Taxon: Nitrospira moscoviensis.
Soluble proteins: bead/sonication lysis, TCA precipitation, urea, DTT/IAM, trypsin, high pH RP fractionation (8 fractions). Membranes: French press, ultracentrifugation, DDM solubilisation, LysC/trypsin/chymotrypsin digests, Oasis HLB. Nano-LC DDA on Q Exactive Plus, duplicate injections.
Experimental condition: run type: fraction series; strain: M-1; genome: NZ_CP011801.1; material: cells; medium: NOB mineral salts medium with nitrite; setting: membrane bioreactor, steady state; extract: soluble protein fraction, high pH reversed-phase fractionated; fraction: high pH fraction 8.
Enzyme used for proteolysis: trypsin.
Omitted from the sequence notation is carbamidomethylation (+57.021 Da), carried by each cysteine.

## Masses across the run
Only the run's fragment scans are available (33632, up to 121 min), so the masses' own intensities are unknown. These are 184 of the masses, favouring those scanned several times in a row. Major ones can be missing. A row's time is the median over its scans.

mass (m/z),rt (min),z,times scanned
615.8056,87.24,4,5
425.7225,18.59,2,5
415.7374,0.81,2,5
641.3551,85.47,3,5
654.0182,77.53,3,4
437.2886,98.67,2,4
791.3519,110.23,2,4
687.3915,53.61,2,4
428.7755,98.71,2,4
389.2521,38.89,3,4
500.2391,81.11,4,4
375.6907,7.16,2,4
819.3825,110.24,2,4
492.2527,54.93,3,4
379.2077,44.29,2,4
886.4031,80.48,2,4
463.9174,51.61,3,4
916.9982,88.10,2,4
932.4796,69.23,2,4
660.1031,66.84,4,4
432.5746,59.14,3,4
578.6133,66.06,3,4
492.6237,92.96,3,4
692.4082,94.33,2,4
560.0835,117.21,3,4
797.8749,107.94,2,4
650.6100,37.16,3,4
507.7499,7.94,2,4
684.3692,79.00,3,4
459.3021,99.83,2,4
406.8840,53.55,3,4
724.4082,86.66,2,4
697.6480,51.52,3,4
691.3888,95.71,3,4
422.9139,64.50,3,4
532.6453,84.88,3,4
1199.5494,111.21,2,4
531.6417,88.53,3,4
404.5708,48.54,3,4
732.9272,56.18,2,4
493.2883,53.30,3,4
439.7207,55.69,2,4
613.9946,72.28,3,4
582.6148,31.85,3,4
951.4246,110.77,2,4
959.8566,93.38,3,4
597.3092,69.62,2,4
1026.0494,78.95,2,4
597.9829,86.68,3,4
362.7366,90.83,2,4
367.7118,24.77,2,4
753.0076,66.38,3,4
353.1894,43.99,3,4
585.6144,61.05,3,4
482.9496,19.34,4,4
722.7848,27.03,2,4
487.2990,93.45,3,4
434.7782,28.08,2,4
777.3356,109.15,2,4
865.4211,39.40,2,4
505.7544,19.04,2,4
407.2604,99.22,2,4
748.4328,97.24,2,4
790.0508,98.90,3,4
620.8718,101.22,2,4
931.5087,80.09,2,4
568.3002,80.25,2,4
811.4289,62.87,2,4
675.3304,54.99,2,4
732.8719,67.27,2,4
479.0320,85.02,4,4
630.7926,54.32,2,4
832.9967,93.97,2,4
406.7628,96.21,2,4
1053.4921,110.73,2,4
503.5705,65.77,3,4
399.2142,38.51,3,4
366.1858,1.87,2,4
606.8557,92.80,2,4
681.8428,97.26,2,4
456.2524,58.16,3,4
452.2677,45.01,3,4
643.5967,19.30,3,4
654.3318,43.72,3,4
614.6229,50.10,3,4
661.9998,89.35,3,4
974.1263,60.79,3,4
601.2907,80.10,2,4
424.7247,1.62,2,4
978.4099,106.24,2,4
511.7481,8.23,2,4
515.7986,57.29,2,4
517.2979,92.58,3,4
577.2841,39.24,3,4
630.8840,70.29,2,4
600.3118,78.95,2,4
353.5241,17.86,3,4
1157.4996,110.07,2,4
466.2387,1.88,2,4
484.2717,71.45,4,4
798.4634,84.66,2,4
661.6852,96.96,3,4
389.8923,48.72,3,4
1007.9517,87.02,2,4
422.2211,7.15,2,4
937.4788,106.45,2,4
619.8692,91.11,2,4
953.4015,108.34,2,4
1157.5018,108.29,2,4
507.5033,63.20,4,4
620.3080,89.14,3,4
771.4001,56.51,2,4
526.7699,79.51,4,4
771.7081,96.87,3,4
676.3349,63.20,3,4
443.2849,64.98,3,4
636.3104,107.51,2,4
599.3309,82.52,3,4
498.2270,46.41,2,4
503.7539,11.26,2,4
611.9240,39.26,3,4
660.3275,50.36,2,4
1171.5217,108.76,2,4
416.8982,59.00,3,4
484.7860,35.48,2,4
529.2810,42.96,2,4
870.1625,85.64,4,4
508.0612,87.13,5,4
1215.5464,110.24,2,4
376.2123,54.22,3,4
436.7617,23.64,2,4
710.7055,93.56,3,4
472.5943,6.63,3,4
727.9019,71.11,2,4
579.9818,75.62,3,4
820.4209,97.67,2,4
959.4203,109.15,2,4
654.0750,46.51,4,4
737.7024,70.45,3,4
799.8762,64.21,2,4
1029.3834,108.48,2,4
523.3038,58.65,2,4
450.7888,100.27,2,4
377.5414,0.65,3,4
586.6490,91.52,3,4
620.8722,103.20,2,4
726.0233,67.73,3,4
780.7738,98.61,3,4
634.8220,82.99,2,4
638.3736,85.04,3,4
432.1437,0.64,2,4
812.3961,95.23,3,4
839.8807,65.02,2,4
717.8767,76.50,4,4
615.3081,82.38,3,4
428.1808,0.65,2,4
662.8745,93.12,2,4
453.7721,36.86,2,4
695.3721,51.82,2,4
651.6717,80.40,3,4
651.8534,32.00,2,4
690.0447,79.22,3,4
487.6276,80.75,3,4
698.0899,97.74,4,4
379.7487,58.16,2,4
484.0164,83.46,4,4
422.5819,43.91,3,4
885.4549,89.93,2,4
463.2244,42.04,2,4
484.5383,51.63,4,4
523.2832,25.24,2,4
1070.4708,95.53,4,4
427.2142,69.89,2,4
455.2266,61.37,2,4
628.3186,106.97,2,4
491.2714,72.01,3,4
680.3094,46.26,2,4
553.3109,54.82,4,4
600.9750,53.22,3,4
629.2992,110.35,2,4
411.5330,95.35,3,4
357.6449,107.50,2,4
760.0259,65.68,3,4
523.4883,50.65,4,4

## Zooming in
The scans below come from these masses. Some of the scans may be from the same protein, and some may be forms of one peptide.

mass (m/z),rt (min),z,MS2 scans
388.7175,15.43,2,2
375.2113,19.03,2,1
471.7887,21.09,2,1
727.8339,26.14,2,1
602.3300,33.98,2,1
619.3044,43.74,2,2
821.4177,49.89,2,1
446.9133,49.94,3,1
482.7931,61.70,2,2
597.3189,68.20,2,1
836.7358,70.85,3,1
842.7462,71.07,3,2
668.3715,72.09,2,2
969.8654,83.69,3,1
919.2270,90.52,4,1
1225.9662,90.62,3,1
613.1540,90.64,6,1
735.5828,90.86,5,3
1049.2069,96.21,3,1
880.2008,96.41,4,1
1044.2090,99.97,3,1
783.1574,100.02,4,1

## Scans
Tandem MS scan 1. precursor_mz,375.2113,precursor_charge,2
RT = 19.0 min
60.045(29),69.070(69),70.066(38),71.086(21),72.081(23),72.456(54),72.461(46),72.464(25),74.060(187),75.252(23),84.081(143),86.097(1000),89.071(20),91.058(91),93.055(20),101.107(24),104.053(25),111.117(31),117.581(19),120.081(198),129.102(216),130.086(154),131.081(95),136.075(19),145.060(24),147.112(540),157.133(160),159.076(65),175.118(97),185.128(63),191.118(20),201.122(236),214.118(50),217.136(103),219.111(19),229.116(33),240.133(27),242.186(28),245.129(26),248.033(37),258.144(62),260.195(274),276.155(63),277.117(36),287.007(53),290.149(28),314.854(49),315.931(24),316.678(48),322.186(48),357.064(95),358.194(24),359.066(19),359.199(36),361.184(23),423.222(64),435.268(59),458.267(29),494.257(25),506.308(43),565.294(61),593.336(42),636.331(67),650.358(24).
What each peak is: y1 +K = 147.112, y2 +E = 276.155, y3 +F = 423.222, y4 +A = 494.257, y5 +A = 565.294, y6 +A = 636.331, b2 +IA = 185.128, y1-H2O = 129.102, y1-NH3 = 130.086, y2-H2O = 258.144, a2 = 157.133, internal-AF-CO = 191.118, internal-AAA = 214.118, internal-AF = 219.111, internal-FE = 277.117, internal-AAF = 290.149, internal-AAAF = 361.184, Imm-K-NH3 = 84.081, Imm-L/I = 86.097, Imm-K = 101.107, Imm-F = 120.081
Best candidate: IAAAFEK 99%
Source protein: Aminotransferase (aspC, A0A0K2GBZ8)
Further peaks fit a co-eluting peptide: TGSAIFR, charge 2, m/z 376.21; its peaks: b2 = 159.076, y1 = 175.118, y2 = 322.186, y3 = 435.268, y4 = 506.308, y5 = 593.336, y6 = 650.358

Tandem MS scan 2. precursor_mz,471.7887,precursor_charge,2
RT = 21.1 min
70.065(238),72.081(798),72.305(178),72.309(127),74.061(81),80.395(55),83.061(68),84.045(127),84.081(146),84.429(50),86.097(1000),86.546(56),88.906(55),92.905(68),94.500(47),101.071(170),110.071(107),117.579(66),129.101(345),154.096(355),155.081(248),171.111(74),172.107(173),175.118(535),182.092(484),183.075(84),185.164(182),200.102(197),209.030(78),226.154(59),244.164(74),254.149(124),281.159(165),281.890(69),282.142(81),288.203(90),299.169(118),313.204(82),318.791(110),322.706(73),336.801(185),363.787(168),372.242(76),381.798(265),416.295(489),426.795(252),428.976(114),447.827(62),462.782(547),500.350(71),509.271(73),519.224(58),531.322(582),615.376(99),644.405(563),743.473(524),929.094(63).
What each peak is: y1 +R = 175.118, y2 +L = 288.203, y3 +K = 416.295, y4 +D = 531.322, y5 +I = 644.405, y5 2+ = 322.706, y6 +V = 743.473, y6 2+ = 372.242, b2 +QA = 200.102, b3 +V = 299.169, b2-H2O = 182.092, b2-NH3 = 183.075, b3-H2O = 281.159, b3-NH3 = 282.142, b5-H2O = 509.271, a1 = 101.071, a2 = 172.107, precursor-H2O 2+ = 462.782, internal-AV = 171.111, Imm-V = 72.081, Imm-Q-NH3 = 84.045, Imm-K-NH3 = 84.081, Imm-L/I = 86.097
Best candidate: QAVIDKLR 99%
Source protein: Aminotransferase (aspC, A0A0K2GBZ8)

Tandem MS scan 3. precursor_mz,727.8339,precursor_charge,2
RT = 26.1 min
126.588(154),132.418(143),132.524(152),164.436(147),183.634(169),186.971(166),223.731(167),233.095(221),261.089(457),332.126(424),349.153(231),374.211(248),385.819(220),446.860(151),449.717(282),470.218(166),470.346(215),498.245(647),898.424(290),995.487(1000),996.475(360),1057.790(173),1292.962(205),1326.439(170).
What each peak is: y3 +QAR = 374.211, y8 = 898.424, y8 2+ = 449.717, y9 +P = 995.487, y9 2+ = 498.245, b2 +ME = 261.089, b3 +A = 332.126, a2 = 233.095
Best candidate: MEAQPPQSPDQAR 90%
Source protein: Oxygen sensor histidine kinase NreB (NITMOv2_4037, A0A0K2GHM4)

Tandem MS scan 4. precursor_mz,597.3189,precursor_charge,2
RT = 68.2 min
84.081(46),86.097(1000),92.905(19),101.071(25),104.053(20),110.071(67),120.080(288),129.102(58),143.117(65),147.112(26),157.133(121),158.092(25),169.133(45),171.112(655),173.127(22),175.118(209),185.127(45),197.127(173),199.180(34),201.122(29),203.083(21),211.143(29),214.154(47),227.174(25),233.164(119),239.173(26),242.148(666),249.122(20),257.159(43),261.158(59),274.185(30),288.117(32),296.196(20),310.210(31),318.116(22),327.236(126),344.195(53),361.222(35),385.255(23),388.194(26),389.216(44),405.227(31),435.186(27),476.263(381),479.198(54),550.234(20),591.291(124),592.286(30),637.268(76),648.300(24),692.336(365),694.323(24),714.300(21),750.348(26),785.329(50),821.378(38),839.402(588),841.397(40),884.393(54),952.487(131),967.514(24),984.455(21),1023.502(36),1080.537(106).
What each peak is: y1 +R = 175.118, y2 +V = 274.185, y3 +M = 405.227, y4 +A = 476.263, y5 +D = 591.291, y6 +T = 692.336, y7 +F = 839.402, y8 +L = 952.487, y10 +GA = 1080.537, b2 +LG = 171.112, b3 +A = 242.148, y1-NH3 = 158.092, y2-NH3 = 257.159, a2 = 143.117, a3 = 214.154, internal-AL-CO = 157.133, internal-AL = 185.127, internal-AM = 203.083, internal-LF-CO = 233.164, internal-FT = 249.122, internal-LF = 261.158, internal-TDA = 288.117, internal-GALF = 389.216, internal-FTDA = 435.186, Imm-L/I = 86.097, Imm-M = 104.053, Imm-F = 120.080
Best candidate: LGALFTDAMVR 99%
Source protein: Aminotransferase (aspC, A0A0K2GBZ8)

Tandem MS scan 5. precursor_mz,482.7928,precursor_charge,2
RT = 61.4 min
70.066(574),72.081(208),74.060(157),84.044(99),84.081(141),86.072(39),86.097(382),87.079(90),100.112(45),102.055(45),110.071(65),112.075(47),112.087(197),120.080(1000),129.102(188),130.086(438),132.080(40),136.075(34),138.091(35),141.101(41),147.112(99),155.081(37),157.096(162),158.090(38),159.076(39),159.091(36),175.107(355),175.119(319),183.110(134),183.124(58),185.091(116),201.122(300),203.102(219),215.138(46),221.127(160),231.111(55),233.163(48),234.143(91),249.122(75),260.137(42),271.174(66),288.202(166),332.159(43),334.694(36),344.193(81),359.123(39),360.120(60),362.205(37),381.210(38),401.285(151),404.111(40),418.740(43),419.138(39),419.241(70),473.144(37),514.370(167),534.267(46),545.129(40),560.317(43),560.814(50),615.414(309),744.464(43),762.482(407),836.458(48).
What each peak is: y1 +R = 175.119, y2 +L = 288.202, y3 +I = 401.285, y4 +L = 514.370, y5 +T = 615.414, y6 +F = 762.482, b2 +TT = 203.102, y1-NH3 = 158.090, y2-NH3 = 271.174, b2-H2O = 185.091, b3-H2O = 332.159, a1 = 74.060, a2 = 175.107, internal-TL = 215.138, internal-TF-CO = 221.127, internal-TF-H2O = 231.111, internal-TF = 249.122, internal-FTL-H2O = 344.193, internal-FTL = 362.205, Imm-L/I = 86.097, Imm-R-NH3 = 112.087, Imm-F = 120.080
Best candidate: TTFTLILR 99%
Source protein: Oxygen sensor histidine kinase NreB (NITMOv2_4037, A0A0K2GHM4)

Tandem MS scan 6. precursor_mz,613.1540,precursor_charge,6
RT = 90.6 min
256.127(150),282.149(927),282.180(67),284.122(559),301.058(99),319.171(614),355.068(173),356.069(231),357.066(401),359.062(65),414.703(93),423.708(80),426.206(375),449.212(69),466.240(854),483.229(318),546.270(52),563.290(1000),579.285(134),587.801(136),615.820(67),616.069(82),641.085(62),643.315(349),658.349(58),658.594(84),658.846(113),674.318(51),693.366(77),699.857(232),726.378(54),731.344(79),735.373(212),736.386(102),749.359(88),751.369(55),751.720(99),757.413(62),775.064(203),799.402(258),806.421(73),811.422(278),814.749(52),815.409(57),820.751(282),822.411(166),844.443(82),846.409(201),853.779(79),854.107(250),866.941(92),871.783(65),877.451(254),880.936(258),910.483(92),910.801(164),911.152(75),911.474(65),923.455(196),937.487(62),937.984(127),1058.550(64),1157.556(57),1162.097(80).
What each peak is: y3 +GSR = 319.171, y4 +F = 466.240, y5 +P = 563.290, y5 2+ = 282.149, y7 +GE = 749.359, y8 +P = 846.409, y8 2+ = 423.708, y16 2+ = 844.443, b4 = 426.206, b5 +G = 483.229, b7 +PI = 693.366, b8 +E = 822.411, b9 +T = 923.455, b11 +PH = 1157.556, b11 2+ = 579.285, b12 2+ +Q = 643.315, b13 2+ +L = 699.857, b14 2+ +A = 735.373, b15 2+ +Q = 799.402, b16 2+ +Y = 880.936, b17 2+ +L = 937.487, b21 2+ = 1162.097, b21 3+ = 775.064, b22 3+ +H = 820.751, b23 3+ +V = 853.779, b24 3+ +A = 877.451, b25 3+ +V = 910.483, y4-NH3 = 449.212, y5-NH3 = 546.270, y6-H2O = 674.318, y7-H2O = 731.344, y8-H2O 2+ = 414.703, b14-H2O 2+ = 726.378, internal-PGE = 284.122, b17 2+ iso1 = 937.984
Best candidate: RGPDGPIETPHQLAQYLLQHAHVAVVPGEPFGSR 99%
Source protein: Aminotransferase (aspC, A0A0K2GBZ8)

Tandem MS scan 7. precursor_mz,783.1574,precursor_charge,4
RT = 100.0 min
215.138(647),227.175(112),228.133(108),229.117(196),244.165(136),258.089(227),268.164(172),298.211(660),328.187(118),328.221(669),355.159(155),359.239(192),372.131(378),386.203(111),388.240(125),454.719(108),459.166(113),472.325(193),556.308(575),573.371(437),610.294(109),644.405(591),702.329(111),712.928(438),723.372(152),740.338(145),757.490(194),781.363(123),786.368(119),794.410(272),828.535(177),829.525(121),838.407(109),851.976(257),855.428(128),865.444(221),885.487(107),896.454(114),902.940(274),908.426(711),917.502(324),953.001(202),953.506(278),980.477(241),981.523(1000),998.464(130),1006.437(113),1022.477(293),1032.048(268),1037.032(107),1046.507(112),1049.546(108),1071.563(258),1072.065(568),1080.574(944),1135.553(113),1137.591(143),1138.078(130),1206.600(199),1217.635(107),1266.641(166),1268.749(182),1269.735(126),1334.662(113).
What each peak is: y3 +ALR = 359.239, y4 +L = 472.325, y5 +T = 573.371, y6 +A = 644.405, y7 +I = 757.490, y8 +A = 828.535, y12 = 1268.749, y13 2+ +R = 712.928, y15 2+ +YD = 851.976, y16 2+ +M = 917.502, y17 2+ +A = 953.001, y18 2+ +G = 981.523, y19 2+ +T = 1032.048, y20 2+ +P = 1080.574, y21 2+ +N = 1137.591, b3 +AII = 298.211, b8 = 855.428, y20-H2O 2+ = 1071.563, y20-NH3 2+ = 1072.065, b8-NH3 = 838.407, b12-H2O = 1206.600, internal-TL = 215.138, internal-II = 227.175, internal-PC = 258.089, internal-PCN = 372.131, internal-NSPC = 459.166, y17 2+ iso1 = 953.506
Best candidate: AIIVNSPCNPTGAMYDRPTLEAIATLALR as its M+1 isotope 90%
Source protein: Aminotransferase (aspC, A0A0K2GBZ8)

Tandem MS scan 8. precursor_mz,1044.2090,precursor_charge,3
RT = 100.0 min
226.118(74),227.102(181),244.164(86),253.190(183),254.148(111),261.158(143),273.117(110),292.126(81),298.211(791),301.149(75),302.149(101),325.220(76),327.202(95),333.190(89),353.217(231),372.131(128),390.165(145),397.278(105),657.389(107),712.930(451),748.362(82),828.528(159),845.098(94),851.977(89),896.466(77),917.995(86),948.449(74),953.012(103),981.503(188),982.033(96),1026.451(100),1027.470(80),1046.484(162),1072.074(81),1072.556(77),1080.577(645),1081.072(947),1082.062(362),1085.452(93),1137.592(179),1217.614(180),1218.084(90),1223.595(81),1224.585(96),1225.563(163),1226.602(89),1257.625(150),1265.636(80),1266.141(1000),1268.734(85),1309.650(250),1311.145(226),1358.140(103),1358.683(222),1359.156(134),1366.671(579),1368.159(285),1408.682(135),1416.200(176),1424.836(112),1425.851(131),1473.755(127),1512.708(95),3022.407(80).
What each peak is: y8 = 828.528, y12 = 1268.734, y13 +R = 1424.836, y13 2+ = 712.930, y15 2+ +YD = 851.977, y17 2+ +AM = 953.012, y20 2+ +PTG = 1080.577, y21 2+ +N = 1137.592, y22 2+ +C = 1217.614, y23 2+ +P = 1266.141, y24 2+ +S = 1309.650, y25 2+ +N = 1366.671, y26 2+ +V = 1416.200, b3 +AII = 298.211, b4 +V = 397.278, b12 = 1224.585, y20-NH3 2+ = 1072.074, y23-NH3 2+ = 1257.625, y25-NH3 2+ = 1358.140, b14-H2O = 1408.682, internal-VNS = 301.149, internal-IVN = 327.202, internal-PCN = 372.131, y20 2+ iso1 = 1081.072, y13 iso1 = 1425.851
Best candidate: AIIVNSPCNPTGAMYDRPTLEAIATLALR as its M+2 isotope 90%
Source protein: Aminotransferase (aspC, A0A0K2GBZ8)

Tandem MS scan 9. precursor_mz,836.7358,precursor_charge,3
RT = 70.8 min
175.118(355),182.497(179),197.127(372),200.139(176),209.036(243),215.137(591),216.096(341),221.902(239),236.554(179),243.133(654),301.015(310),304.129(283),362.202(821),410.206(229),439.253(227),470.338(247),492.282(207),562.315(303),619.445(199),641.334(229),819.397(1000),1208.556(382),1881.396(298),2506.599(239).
What each peak is: y3 +SQK = 362.202, y5 +SI = 562.315, y7 +PC = 819.397, y7 2+ = 410.206, y11 = 1208.556, b2 +EL = 243.133, b4-H2O = 439.253, b6-H2O = 641.334, a2 = 215.137, internal-QS = 216.096, internal-TAM = 304.129
Best candidate: ELLTAMANIQSQSTSNPCSISQK 60%
Source protein: Aminotransferase (aspC, A0A0K2GBZ8), if the peptide is right

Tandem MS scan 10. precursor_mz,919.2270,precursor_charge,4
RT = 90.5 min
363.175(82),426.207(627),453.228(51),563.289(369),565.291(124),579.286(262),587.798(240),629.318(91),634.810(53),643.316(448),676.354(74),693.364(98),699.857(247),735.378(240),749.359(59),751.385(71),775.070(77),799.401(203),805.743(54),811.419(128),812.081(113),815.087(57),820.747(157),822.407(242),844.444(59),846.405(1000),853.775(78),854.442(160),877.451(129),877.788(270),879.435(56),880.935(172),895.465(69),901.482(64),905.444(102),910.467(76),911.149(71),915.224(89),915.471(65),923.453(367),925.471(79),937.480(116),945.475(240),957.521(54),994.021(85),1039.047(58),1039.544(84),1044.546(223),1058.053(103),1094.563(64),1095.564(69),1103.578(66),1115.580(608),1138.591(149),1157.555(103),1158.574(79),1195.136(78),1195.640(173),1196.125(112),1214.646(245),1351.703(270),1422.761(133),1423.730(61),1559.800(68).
The same neutral mass as scan 6, in a different charge state and at about the same time. Recurring here: that scan's b22 3+, b23 3+, b24 3+, b25 3+, y5, y7, y8 and y16 2+.
What each peak is: y5 = 563.289, y7 +GE = 749.359, y8 +P = 846.405, y9 +V = 945.475, y10 +V = 1044.546, y11 +A = 1115.580, y12 +V = 1214.646, y13 +H = 1351.703, y13 2+ = 676.354, y14 +A = 1422.761, y15 +H = 1559.800, y16 2+ +Q = 844.444, y18 2+ +LL = 957.521, y19 2+ +Y = 1039.047, y21 2+ +AQ = 1138.591, y22 2+ +L = 1195.136, b4 = 426.207, b7 +GPI = 693.364, b8 +E = 822.407, b9 +T = 923.453, b11 +PH = 1157.555, b11 2+ = 579.286, b12 2+ +Q = 643.316, b13 2+ +L = 699.857, b14 2+ +A = 735.378, b15 2+ +Q = 799.401, b16 2+ +Y = 880.935, b17 2+ +L = 937.480, b18 2+ +L = 994.021, b19 2+ +Q = 1058.053, b20 3+ +H = 751.385, b21 3+ +A = 775.070, b22 3+ +H = 820.747, b23 3+ +V = 853.775, b24 3+ +A = 877.451, b25 3+ +V = 910.467, y20-NH3 2+ = 1094.563, b9-H2O = 905.444, b9-H2O 2+ = 453.228, b12-NH3 2+ = 634.810, a9 = 895.465, internal-PHQ = 363.175, b24 3+ iso1 = 877.788, y19 2+ iso1 = 1039.544, y22 2+ iso1 = 1195.640
Best candidate: RGPDGPIETPHQLAQYLLQHAHVAVVPGEPFGSR 99%
Source protein: Aminotransferase (aspC, A0A0K2GBZ8)

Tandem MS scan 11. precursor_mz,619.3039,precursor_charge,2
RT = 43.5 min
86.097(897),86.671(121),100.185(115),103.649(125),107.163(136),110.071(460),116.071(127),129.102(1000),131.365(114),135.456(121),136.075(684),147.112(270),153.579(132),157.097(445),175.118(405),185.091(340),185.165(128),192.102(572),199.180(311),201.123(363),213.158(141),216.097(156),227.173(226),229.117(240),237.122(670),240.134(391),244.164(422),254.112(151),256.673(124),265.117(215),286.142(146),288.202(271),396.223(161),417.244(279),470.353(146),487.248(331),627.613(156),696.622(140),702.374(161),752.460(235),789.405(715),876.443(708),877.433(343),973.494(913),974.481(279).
What each peak is: y1 +R = 175.118, y2 +L = 288.202, y3 +E = 417.244, y6 +GID = 702.374, y7 +S = 789.405, y8 +S = 876.443, y9 +P = 973.494, y9 2+ = 487.248, b2 +YT = 265.117, a2 = 237.122, internal-PS-CO = 157.097, internal-PS = 185.091, internal-ID-CO = 201.123, internal-ID = 229.117, Imm-L/I = 86.097, Imm-Y = 136.075
Best candidate: YTPSSGIDELR 99%
Source protein: Aminotransferase (aspC, A0A0K2GBZ8)

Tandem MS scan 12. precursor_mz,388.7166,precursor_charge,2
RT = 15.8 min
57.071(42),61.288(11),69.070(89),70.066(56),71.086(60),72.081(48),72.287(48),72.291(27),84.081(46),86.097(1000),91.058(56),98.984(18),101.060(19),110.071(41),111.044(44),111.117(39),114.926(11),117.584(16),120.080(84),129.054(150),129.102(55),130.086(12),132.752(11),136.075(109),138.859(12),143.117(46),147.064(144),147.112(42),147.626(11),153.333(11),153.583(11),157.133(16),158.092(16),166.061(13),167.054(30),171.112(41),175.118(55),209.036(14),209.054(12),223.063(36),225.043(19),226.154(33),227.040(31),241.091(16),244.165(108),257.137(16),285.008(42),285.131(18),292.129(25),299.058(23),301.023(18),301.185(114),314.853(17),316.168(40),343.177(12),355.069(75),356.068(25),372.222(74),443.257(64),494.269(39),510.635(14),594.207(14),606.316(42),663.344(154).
What each peak is: y1 +K = 147.112, y2 +P = 244.165, y3 +G = 301.185, y4 +A = 372.222, y5 +A = 443.257, y6 +Y = 606.316, y7 +G = 663.344, b2 +IG = 171.112, y1-H2O = 129.102, y1-NH3 = 130.086, y2-H2O = 226.154, b3-H2O = 316.168, a2 = 143.117, internal-GYA = 292.129, Imm-P = 70.066, Imm-K-NH3 = 84.081, Imm-L/I = 86.097, Imm-Y = 136.075
Best candidate: IGYAAGPK 99%
Source protein: Aminotransferase (aspC, A0A0K2GBZ8)

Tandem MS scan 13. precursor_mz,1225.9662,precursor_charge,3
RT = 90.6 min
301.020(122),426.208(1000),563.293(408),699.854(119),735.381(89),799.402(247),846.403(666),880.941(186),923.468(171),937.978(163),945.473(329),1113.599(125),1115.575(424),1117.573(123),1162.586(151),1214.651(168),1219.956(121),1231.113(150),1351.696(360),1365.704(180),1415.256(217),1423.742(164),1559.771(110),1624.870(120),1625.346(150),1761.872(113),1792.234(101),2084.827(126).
What each peak is: y5 = 563.293, y8 +PGE = 846.403, y9 +V = 945.473, y11 +AV = 1115.575, y12 +V = 1214.651, y13 +H = 1351.696, y30 2+ = 1625.346, b4 = 426.208, b9 = 923.468, b13 2+ = 699.854, b14 2+ +A = 735.381, b15 2+ +Q = 799.402, b16 2+ +Y = 880.941, b21 2+ = 1162.586, b22 2+ +H = 1231.113, b25 2+ +VAV = 1365.704, b26 2+ +V = 1415.256, precursor-NH3 3+ = 1219.956
Best candidate: RGPDGPIETPHQLAQYLLQ[Deamidated]HAHVAVVPGEPFGSR as its M+1 isotope 80%; RGPDGPIETPHQLAQ[Deamidated]YLLQHAHVAVVPGEPFGSR as its M+1 isotope 5%
Source protein: Aminotransferase (aspC, A0A0K2GBZ8)

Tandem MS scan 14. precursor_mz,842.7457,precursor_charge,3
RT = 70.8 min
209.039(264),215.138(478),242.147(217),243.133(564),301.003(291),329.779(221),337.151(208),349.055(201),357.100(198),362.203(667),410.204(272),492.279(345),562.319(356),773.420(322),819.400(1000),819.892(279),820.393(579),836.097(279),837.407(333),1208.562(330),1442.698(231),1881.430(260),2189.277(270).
What each peak is: y3 +SQK = 362.203, y5 +SI = 562.319, y7 +PC = 819.400, y7 2+ = 410.204, y11 = 1208.562, b2 +EL = 243.133, a2 = 215.138, internal-IQ = 242.147
Best candidate: ELLTAM[Oxidation]ANIQSQSTSNPCSISQK as its M+2 isotope 55%
Source protein: Aminotransferase (aspC, A0A0K2GBZ8), if the peptide is right

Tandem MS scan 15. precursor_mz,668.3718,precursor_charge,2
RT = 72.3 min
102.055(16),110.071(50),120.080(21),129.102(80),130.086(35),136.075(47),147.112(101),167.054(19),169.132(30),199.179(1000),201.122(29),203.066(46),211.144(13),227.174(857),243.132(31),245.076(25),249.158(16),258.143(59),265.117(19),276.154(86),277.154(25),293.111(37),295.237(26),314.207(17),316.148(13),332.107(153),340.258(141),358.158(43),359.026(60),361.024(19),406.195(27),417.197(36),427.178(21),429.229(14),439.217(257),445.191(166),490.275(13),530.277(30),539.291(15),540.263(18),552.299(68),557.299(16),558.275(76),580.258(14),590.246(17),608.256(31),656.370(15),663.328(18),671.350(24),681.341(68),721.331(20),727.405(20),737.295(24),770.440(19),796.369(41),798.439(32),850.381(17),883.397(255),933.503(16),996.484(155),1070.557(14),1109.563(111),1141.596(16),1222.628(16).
What each peak is: y1 +K = 147.112, y2 +E = 276.154, y3 +Y = 439.217, y4 +I = 552.299, y5 +E = 681.341, y6 +D = 796.369, y7 +S = 883.397, y8 +I = 996.484, y9 +L = 1109.563, b2 +LL = 227.174, b3 +L = 340.258, y1-H2O = 129.102, y1-NH3 = 130.086, y2-H2O = 258.143, y5-H2O = 663.328, a2 = 199.179, internal-IS = 201.122, internal-SD = 203.066, internal-EI = 243.132, internal-DE = 245.076, internal-IY-CO = 249.158, internal-YE-CO = 265.117, internal-IY = 277.154, internal-YE = 293.111, internal-LIS = 314.207, internal-ISD = 316.148, internal-SDE = 332.107, internal-DEI = 358.158, internal-EIY = 406.195, internal-LISD = 429.229, internal-ISDE = 445.191, Imm-E = 102.055, Imm-Y = 136.075
Best candidate: LLLISDEIYEK 99%
Source protein: Aminotransferase (aspC, A0A0K2GBZ8)

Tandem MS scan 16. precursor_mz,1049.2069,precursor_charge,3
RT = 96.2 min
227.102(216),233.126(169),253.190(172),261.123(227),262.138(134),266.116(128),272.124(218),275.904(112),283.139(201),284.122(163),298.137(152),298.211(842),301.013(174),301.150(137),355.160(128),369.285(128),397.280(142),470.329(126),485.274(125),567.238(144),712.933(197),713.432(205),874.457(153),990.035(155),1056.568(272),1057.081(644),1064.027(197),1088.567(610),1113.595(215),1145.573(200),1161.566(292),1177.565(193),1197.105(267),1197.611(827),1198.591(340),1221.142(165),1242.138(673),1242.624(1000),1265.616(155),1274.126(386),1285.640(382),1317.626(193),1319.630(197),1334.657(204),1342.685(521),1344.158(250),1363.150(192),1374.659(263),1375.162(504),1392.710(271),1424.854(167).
What each peak is: y13 = 1424.854, y13 2+ = 712.933, y20 2+ = 1088.567, y21 2+ +N = 1145.573, y23 2+ +PC = 1274.126, y24 2+ +S = 1317.626, y25 2+ +N = 1374.659, b3 +AII = 298.211, b4 +V = 397.280, y20-CH4SO 2+ = 1056.568, y21-CH4SO 2+ = 1113.595, y23-CH4SO 2+ = 1242.138, y23-NH3 2+ = 1265.616, y24-CH4SO 2+ = 1285.640, a4 = 369.285, y13 2+ iso1 = 713.432, y25 2+ iso1 = 1375.162
Best candidate: AIIVNSPCNPTGAM[Oxidation]YDRPTLEAIATLALR as its M+1 isotope 55%
Source protein: Aminotransferase (aspC, A0A0K2GBZ8), if the peptide is right

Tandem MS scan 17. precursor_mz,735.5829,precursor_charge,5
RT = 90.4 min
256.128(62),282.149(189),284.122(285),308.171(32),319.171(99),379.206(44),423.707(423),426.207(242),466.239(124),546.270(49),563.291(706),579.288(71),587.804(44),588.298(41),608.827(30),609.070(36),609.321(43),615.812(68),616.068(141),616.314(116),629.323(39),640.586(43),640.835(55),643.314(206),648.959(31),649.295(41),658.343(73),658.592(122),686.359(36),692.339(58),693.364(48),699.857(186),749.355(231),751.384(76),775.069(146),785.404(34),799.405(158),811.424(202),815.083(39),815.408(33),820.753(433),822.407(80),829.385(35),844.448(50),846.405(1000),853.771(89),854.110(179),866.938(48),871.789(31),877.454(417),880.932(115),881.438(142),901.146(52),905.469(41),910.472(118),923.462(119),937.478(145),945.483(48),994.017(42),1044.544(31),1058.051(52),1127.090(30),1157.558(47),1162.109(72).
The same neutral mass as scan 10, in a different charge state and at about the same time. The peaks in common include that scan's b23 3+, b24 3+, b25 3+, y5, y7, y8, y9 and y10.
What each peak is: y3 +GSR = 319.171, y4 +F = 466.239, y5 +P = 563.291, y5 2+ = 282.149, y6 +E = 692.339, y7 +G = 749.355, y8 +P = 846.405, y8 2+ = 423.707, y9 +V = 945.483, y10 +V = 1044.544, b4 = 426.207, b7 +GPI = 693.364, b8 +E = 822.407, b9 +T = 923.462, b11 +PH = 1157.558, b11 2+ = 579.288, b12 2+ +Q = 643.314, b13 2+ +L = 699.857, b15 2+ +AQ = 799.405, b16 2+ +Y = 880.932, b17 2+ +L = 937.478, b18 2+ +L = 994.017, b19 2+ +Q = 1058.051, b20 3+ +H = 751.384, b21 2+ +A = 1162.109, b21 3+ = 775.069, b22 3+ +H = 820.753, b23 3+ +V = 853.771, b24 3+ +A = 877.454, b25 3+ +V = 910.472, y5-NH3 = 546.270, y8-NH3 = 829.385, internal-PGE = 284.122, internal-AHV = 308.171, internal-HQL = 379.206, b23 3+ iso1 = 854.110, b16 2+ iso1 = 881.438
Best candidate: RGPDGPIETPHQLAQYLLQHAHVAVVPGEPFGSR 99%
Source protein: Aminotransferase (aspC, A0A0K2GBZ8)

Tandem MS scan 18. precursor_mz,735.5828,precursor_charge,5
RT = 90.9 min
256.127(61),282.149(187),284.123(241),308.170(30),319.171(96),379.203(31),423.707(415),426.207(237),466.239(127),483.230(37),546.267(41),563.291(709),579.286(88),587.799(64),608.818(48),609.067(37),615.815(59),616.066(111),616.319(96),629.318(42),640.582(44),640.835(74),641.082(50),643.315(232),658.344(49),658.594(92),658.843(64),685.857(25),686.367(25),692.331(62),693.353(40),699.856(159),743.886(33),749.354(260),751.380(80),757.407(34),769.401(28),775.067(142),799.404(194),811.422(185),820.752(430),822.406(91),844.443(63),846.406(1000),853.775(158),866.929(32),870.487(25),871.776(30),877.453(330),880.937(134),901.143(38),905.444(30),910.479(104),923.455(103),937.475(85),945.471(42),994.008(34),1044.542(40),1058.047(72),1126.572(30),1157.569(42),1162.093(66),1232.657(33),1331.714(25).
Same precursor as scan 17 and at about the same time. The peaks in common include that scan's y5, y5 2+, y6, y7, y8, y8 2+, y9 and y10.
What each peak is: y3 +GSR = 319.171, y4 +F = 466.239, y5 +P = 563.291, y5 2+ = 282.149, y6 +E = 692.331, y7 +G = 749.354, y8 +P = 846.406, y8 2+ = 423.707, y9 +V = 945.471, y10 +V = 1044.542, b4 = 426.207, b5 +G = 483.230, b8 +PIE = 822.406, b9 +T = 923.455, b11 +PH = 1157.569, b11 2+ = 579.286, b12 2+ +Q = 643.315, b13 2+ +L = 699.856, b15 2+ +AQ = 799.404, b16 2+ +Y = 880.937, b17 2+ +L = 937.475, b19 2+ +LQ = 1058.047, b20 2+ +H = 1126.572, b20 3+ = 751.380, b21 2+ +A = 1162.093, b21 3+ = 775.067, b22 3+ +H = 820.752, b23 3+ +V = 853.775, b24 3+ +A = 877.453, b25 3+ +V = 910.479, y5-NH3 = 546.267, b9-H2O = 905.444, internal-PGE = 284.123, internal-AHV = 308.170
Best candidate: RGPDGPIETPHQLAQYLLQHAHVAVVPGEPFGSR 99%
Source protein: Aminotransferase (aspC, A0A0K2GBZ8)

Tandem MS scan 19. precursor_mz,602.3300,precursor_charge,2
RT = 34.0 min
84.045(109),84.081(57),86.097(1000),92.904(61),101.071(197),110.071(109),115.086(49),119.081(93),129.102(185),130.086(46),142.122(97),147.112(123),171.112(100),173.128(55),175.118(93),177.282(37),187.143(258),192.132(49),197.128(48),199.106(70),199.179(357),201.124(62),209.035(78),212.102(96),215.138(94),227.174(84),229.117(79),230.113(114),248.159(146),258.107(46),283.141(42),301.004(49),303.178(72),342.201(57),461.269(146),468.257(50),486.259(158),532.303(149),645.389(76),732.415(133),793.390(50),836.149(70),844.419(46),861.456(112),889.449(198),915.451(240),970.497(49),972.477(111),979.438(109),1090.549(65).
What each peak is: y1 +K = 147.112, y2 +T = 248.159, y4 +NV = 461.269, y5 +A = 532.303, y6 +L = 645.389, y7 +S = 732.415, y8 +E = 861.456, y10 +TQ = 1090.549, b2 +IT = 215.138, y1-H2O = 129.102, y1-NH3 = 130.086, y9-NH3 = 972.477, y9-H2O 2+ = 486.259, b2-H2O = 197.128, a2 = 187.143, internal-SL-CO = 173.128, internal-SL = 201.124, internal-TQ-H2O = 212.102, internal-TQ = 230.113, internal-QE = 258.107, Imm-E-H2O = 84.045, Imm-K-NH3 = 84.081, Imm-L/I = 86.097, Imm-Q = 101.071
Best candidate: ITQESLANVTK 99%
Source protein: Oxygen sensor histidine kinase NreB (NITMOv2_4037, A0A0K2GHM4)

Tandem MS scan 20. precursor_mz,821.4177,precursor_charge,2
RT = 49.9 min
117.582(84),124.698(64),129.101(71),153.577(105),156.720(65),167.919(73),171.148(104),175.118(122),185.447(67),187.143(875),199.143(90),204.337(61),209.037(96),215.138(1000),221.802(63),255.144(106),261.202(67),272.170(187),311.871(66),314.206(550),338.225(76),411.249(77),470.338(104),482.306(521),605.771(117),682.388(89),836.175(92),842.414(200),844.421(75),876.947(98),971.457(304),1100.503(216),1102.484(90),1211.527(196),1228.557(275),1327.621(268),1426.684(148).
What each peak is: y1 +R = 175.118, y2 +P = 272.170, y4 +PL = 482.306, y6 +AE = 682.388, y7 +C = 842.414, y8 +E = 971.457, y9 +E = 1100.503, y10 +Q = 1228.557, y11 +V = 1327.621, y12 +V = 1426.684, b2 +TI = 215.138, b3 +V = 314.206, y2-NH3 = 255.144, y10-NH3 = 1211.527, y10-H2O 2+ = 605.771, a2 = 187.143, internal-VV-CO = 171.148, internal-VV = 199.143
Best candidate: TIVVQEECAEPLPR as its M+1 isotope 99%
Source protein: Oxygen sensor histidine kinase NreB (NITMOv2_4037, A0A0K2GHM4)

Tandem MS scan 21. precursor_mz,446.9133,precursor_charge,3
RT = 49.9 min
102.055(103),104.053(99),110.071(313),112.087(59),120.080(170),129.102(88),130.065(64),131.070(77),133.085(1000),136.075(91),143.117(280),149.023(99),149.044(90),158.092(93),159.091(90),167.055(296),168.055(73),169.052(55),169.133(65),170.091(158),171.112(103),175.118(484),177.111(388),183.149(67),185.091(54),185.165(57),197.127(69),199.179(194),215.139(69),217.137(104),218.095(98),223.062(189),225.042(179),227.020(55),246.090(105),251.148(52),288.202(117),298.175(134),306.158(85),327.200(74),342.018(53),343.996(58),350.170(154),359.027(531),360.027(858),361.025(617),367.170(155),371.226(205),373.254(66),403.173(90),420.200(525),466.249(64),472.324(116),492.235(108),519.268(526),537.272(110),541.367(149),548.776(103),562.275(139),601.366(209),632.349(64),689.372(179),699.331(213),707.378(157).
What each peak is: y1 +R = 175.118, y2 +M = 306.158, y3 +N = 420.200, y4 +V = 519.268, y5 +L = 632.349, y6 +G = 689.372, b3 +TQH = 367.170, b5 +LG = 537.272, b7 +LG = 707.378, y1-NH3 = 158.092, y3-NH3 = 403.173, internal-LVN = 327.200, Imm-M = 104.053, Imm-H = 110.071, Imm-R-NH3 = 112.087
Best candidate: TQHLGLGLVNMR 99%
Source protein: Oxygen sensor histidine kinase NreB (NITMOv2_4037, A0A0K2GHM4)

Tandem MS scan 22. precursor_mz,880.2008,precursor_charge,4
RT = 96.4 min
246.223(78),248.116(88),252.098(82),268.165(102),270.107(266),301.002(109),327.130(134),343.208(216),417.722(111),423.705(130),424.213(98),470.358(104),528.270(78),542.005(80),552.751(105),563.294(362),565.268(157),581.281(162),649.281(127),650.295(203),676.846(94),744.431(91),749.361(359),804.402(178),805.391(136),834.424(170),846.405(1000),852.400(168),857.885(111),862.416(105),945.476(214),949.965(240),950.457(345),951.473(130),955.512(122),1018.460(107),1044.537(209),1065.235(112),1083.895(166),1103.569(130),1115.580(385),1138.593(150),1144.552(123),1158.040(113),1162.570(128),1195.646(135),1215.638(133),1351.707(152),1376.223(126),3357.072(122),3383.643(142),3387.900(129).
Compared with scan 18, the neutral mass is about 156.10 Da lighter. Recurring here: that scan's y5, y7, y8, y8 2+, y9 and y10. Shifted by that mass, divided by the ion's charge: that scan's b4 to 270.107 (b3 here), b5 to 327.130 (b4 here), b12 2+ to 565.268 (b11 2+ here).
What each peak is: y5 = 563.294, y7 +GE = 749.361, y8 +P = 846.405, y8 2+ = 423.705, y9 +V = 945.476, y10 +V = 1044.537, y11 +A = 1115.580, y13 +HV = 1351.707, y21 2+ = 1138.593, y25 2+ = 1376.223, b3 +GPD = 270.107, b4 +G = 327.130, b11 2+ = 565.268, b3-H2O = 252.098, internal-GPI = 268.165
Best candidate: GPDGPIETPHQLAQYLLQHAHVAVVPGEPFGSR 90%
Source protein: Aminotransferase (aspC, A0A0K2GBZ8)

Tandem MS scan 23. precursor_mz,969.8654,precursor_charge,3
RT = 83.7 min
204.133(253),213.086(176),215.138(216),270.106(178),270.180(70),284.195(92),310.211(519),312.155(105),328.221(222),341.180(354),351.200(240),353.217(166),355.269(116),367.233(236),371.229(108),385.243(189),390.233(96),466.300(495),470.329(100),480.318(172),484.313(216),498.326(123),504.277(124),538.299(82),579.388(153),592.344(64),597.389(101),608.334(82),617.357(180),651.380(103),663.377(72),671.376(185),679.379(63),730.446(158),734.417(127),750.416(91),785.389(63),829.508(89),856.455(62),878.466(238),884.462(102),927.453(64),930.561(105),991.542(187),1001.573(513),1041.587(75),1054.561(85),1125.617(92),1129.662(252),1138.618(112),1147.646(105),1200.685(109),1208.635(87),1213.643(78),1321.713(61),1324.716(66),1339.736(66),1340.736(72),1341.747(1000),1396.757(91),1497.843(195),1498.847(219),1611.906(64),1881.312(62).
What each peak is: y4 = 390.233, y5 +N = 504.277, y6 +I = 617.357, y7 +I = 730.446, y8 +V = 829.508, y9 +T = 930.561, y11 +AQ = 1129.662, y12 +A = 1200.685, b8 = 785.389, b9 +V = 884.462, b11 +GI = 1054.561, b12 +A = 1125.617, b14 +TL = 1339.736, b15 +G = 1396.757, y10-NH3 = 1041.587, y12-NH3 2+ = 592.344, b13-H2O = 1208.635, b14-H2O = 1321.713, b14 iso1 = 1340.736
Best candidate: VVYGGATHVGIATLGPDVAAQTVIINGVSK 90%
Source protein: Aminotransferase (aspC, A0A0K2GBZ8)

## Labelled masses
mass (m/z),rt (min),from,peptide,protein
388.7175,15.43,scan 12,IGYAAGPK,aspC
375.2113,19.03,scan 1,IAAAFEK,aspC
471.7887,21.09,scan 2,QAVIDKLR,aspC
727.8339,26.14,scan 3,MEAQPPQSPDQAR,Oxygen sensor histidine kinase NreB (A0A0K2GHM4)
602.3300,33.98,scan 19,ITQESLANVTK,Oxygen sensor histidine kinase NreB (A0A0K2GHM4)
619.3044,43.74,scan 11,YTPSSGIDELR,aspC
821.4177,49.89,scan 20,TIVVQEECAEPLPR as its M+1 isotope,Oxygen sensor histidine kinase NreB (A0A0K2GHM4)
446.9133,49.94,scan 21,TQHLGLGLVNMR,Oxygen sensor histidine kinase NreB (A0A0K2GHM4)
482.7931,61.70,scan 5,TTFTLILR,Oxygen sensor histidine kinase NreB (A0A0K2GHM4)
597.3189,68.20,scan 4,LGALFTDAMVR,aspC
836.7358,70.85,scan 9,ELLTAMANIQSQSTSNPCSISQK (uncertain),"aspC, if the peptide is right"
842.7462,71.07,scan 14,ELLTAM[Oxidation]ANIQSQSTSNPCSISQK as its M+2 isotope (uncertain),"aspC, if the peptide is right"
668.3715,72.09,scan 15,LLLISDEIYEK,aspC
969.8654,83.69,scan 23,VVYGGATHVGIATLGPDVAAQTVIINGVSK,aspC
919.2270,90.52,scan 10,RGPDGPIETPHQLAQYLLQHAHVAVVPGEPFGSR,aspC
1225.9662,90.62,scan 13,RGPDGPIETPHQLAQYLLQ[Deamidated]HAHVAVVPGEPFGSR as its M+1 isotope (uncertain),aspC
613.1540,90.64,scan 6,RGPDGPIETPHQLAQYLLQHAHVAVVPGEPFGSR,aspC
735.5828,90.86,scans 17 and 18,RGPDGPIETPHQLAQYLLQHAHVAVVPGEPFGSR,aspC
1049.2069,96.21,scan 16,AIIVNSPCNPTGAM[Oxidation]YDRPTLEAIATLALR as its M+1 isotope (uncertain),"aspC, if the peptide is right"
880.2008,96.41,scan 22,GPDGPIETPHQLAQYLLQHAHVAVVPGEPFGSR,aspC
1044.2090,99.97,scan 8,AIIVNSPCNPTGAMYDRPTLEAIATLALR as its M+2 isotope,aspC
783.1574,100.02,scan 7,AIIVNSPCNPTGAMYDRPTLEAIATLALR as its M+1 isotope,aspC

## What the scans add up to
- Scans 1, 2, 4, 6, 7, 8, 10, 11, 12, 13, 15, 17, 18, 22 and 23: 10 peptides of Aminotransferase (aspC, A0A0K2GBZ8). These scans cover residues 63-81, 166-194, 197-237, 246-253, 284-294, 335-368 and 389-395 of its 398 residues. Scans 9, 14 and 16 may belong here too.
- Scans 3, 5, 19, 20 and 21: 5 peptides of Oxygen sensor histidine kinase NreB (NITMOv2_4037, A0A0K2GHM4). These scans cover residues 259-266, 318-330, 383-396, 405-415 and 451-462 of its 504 residues.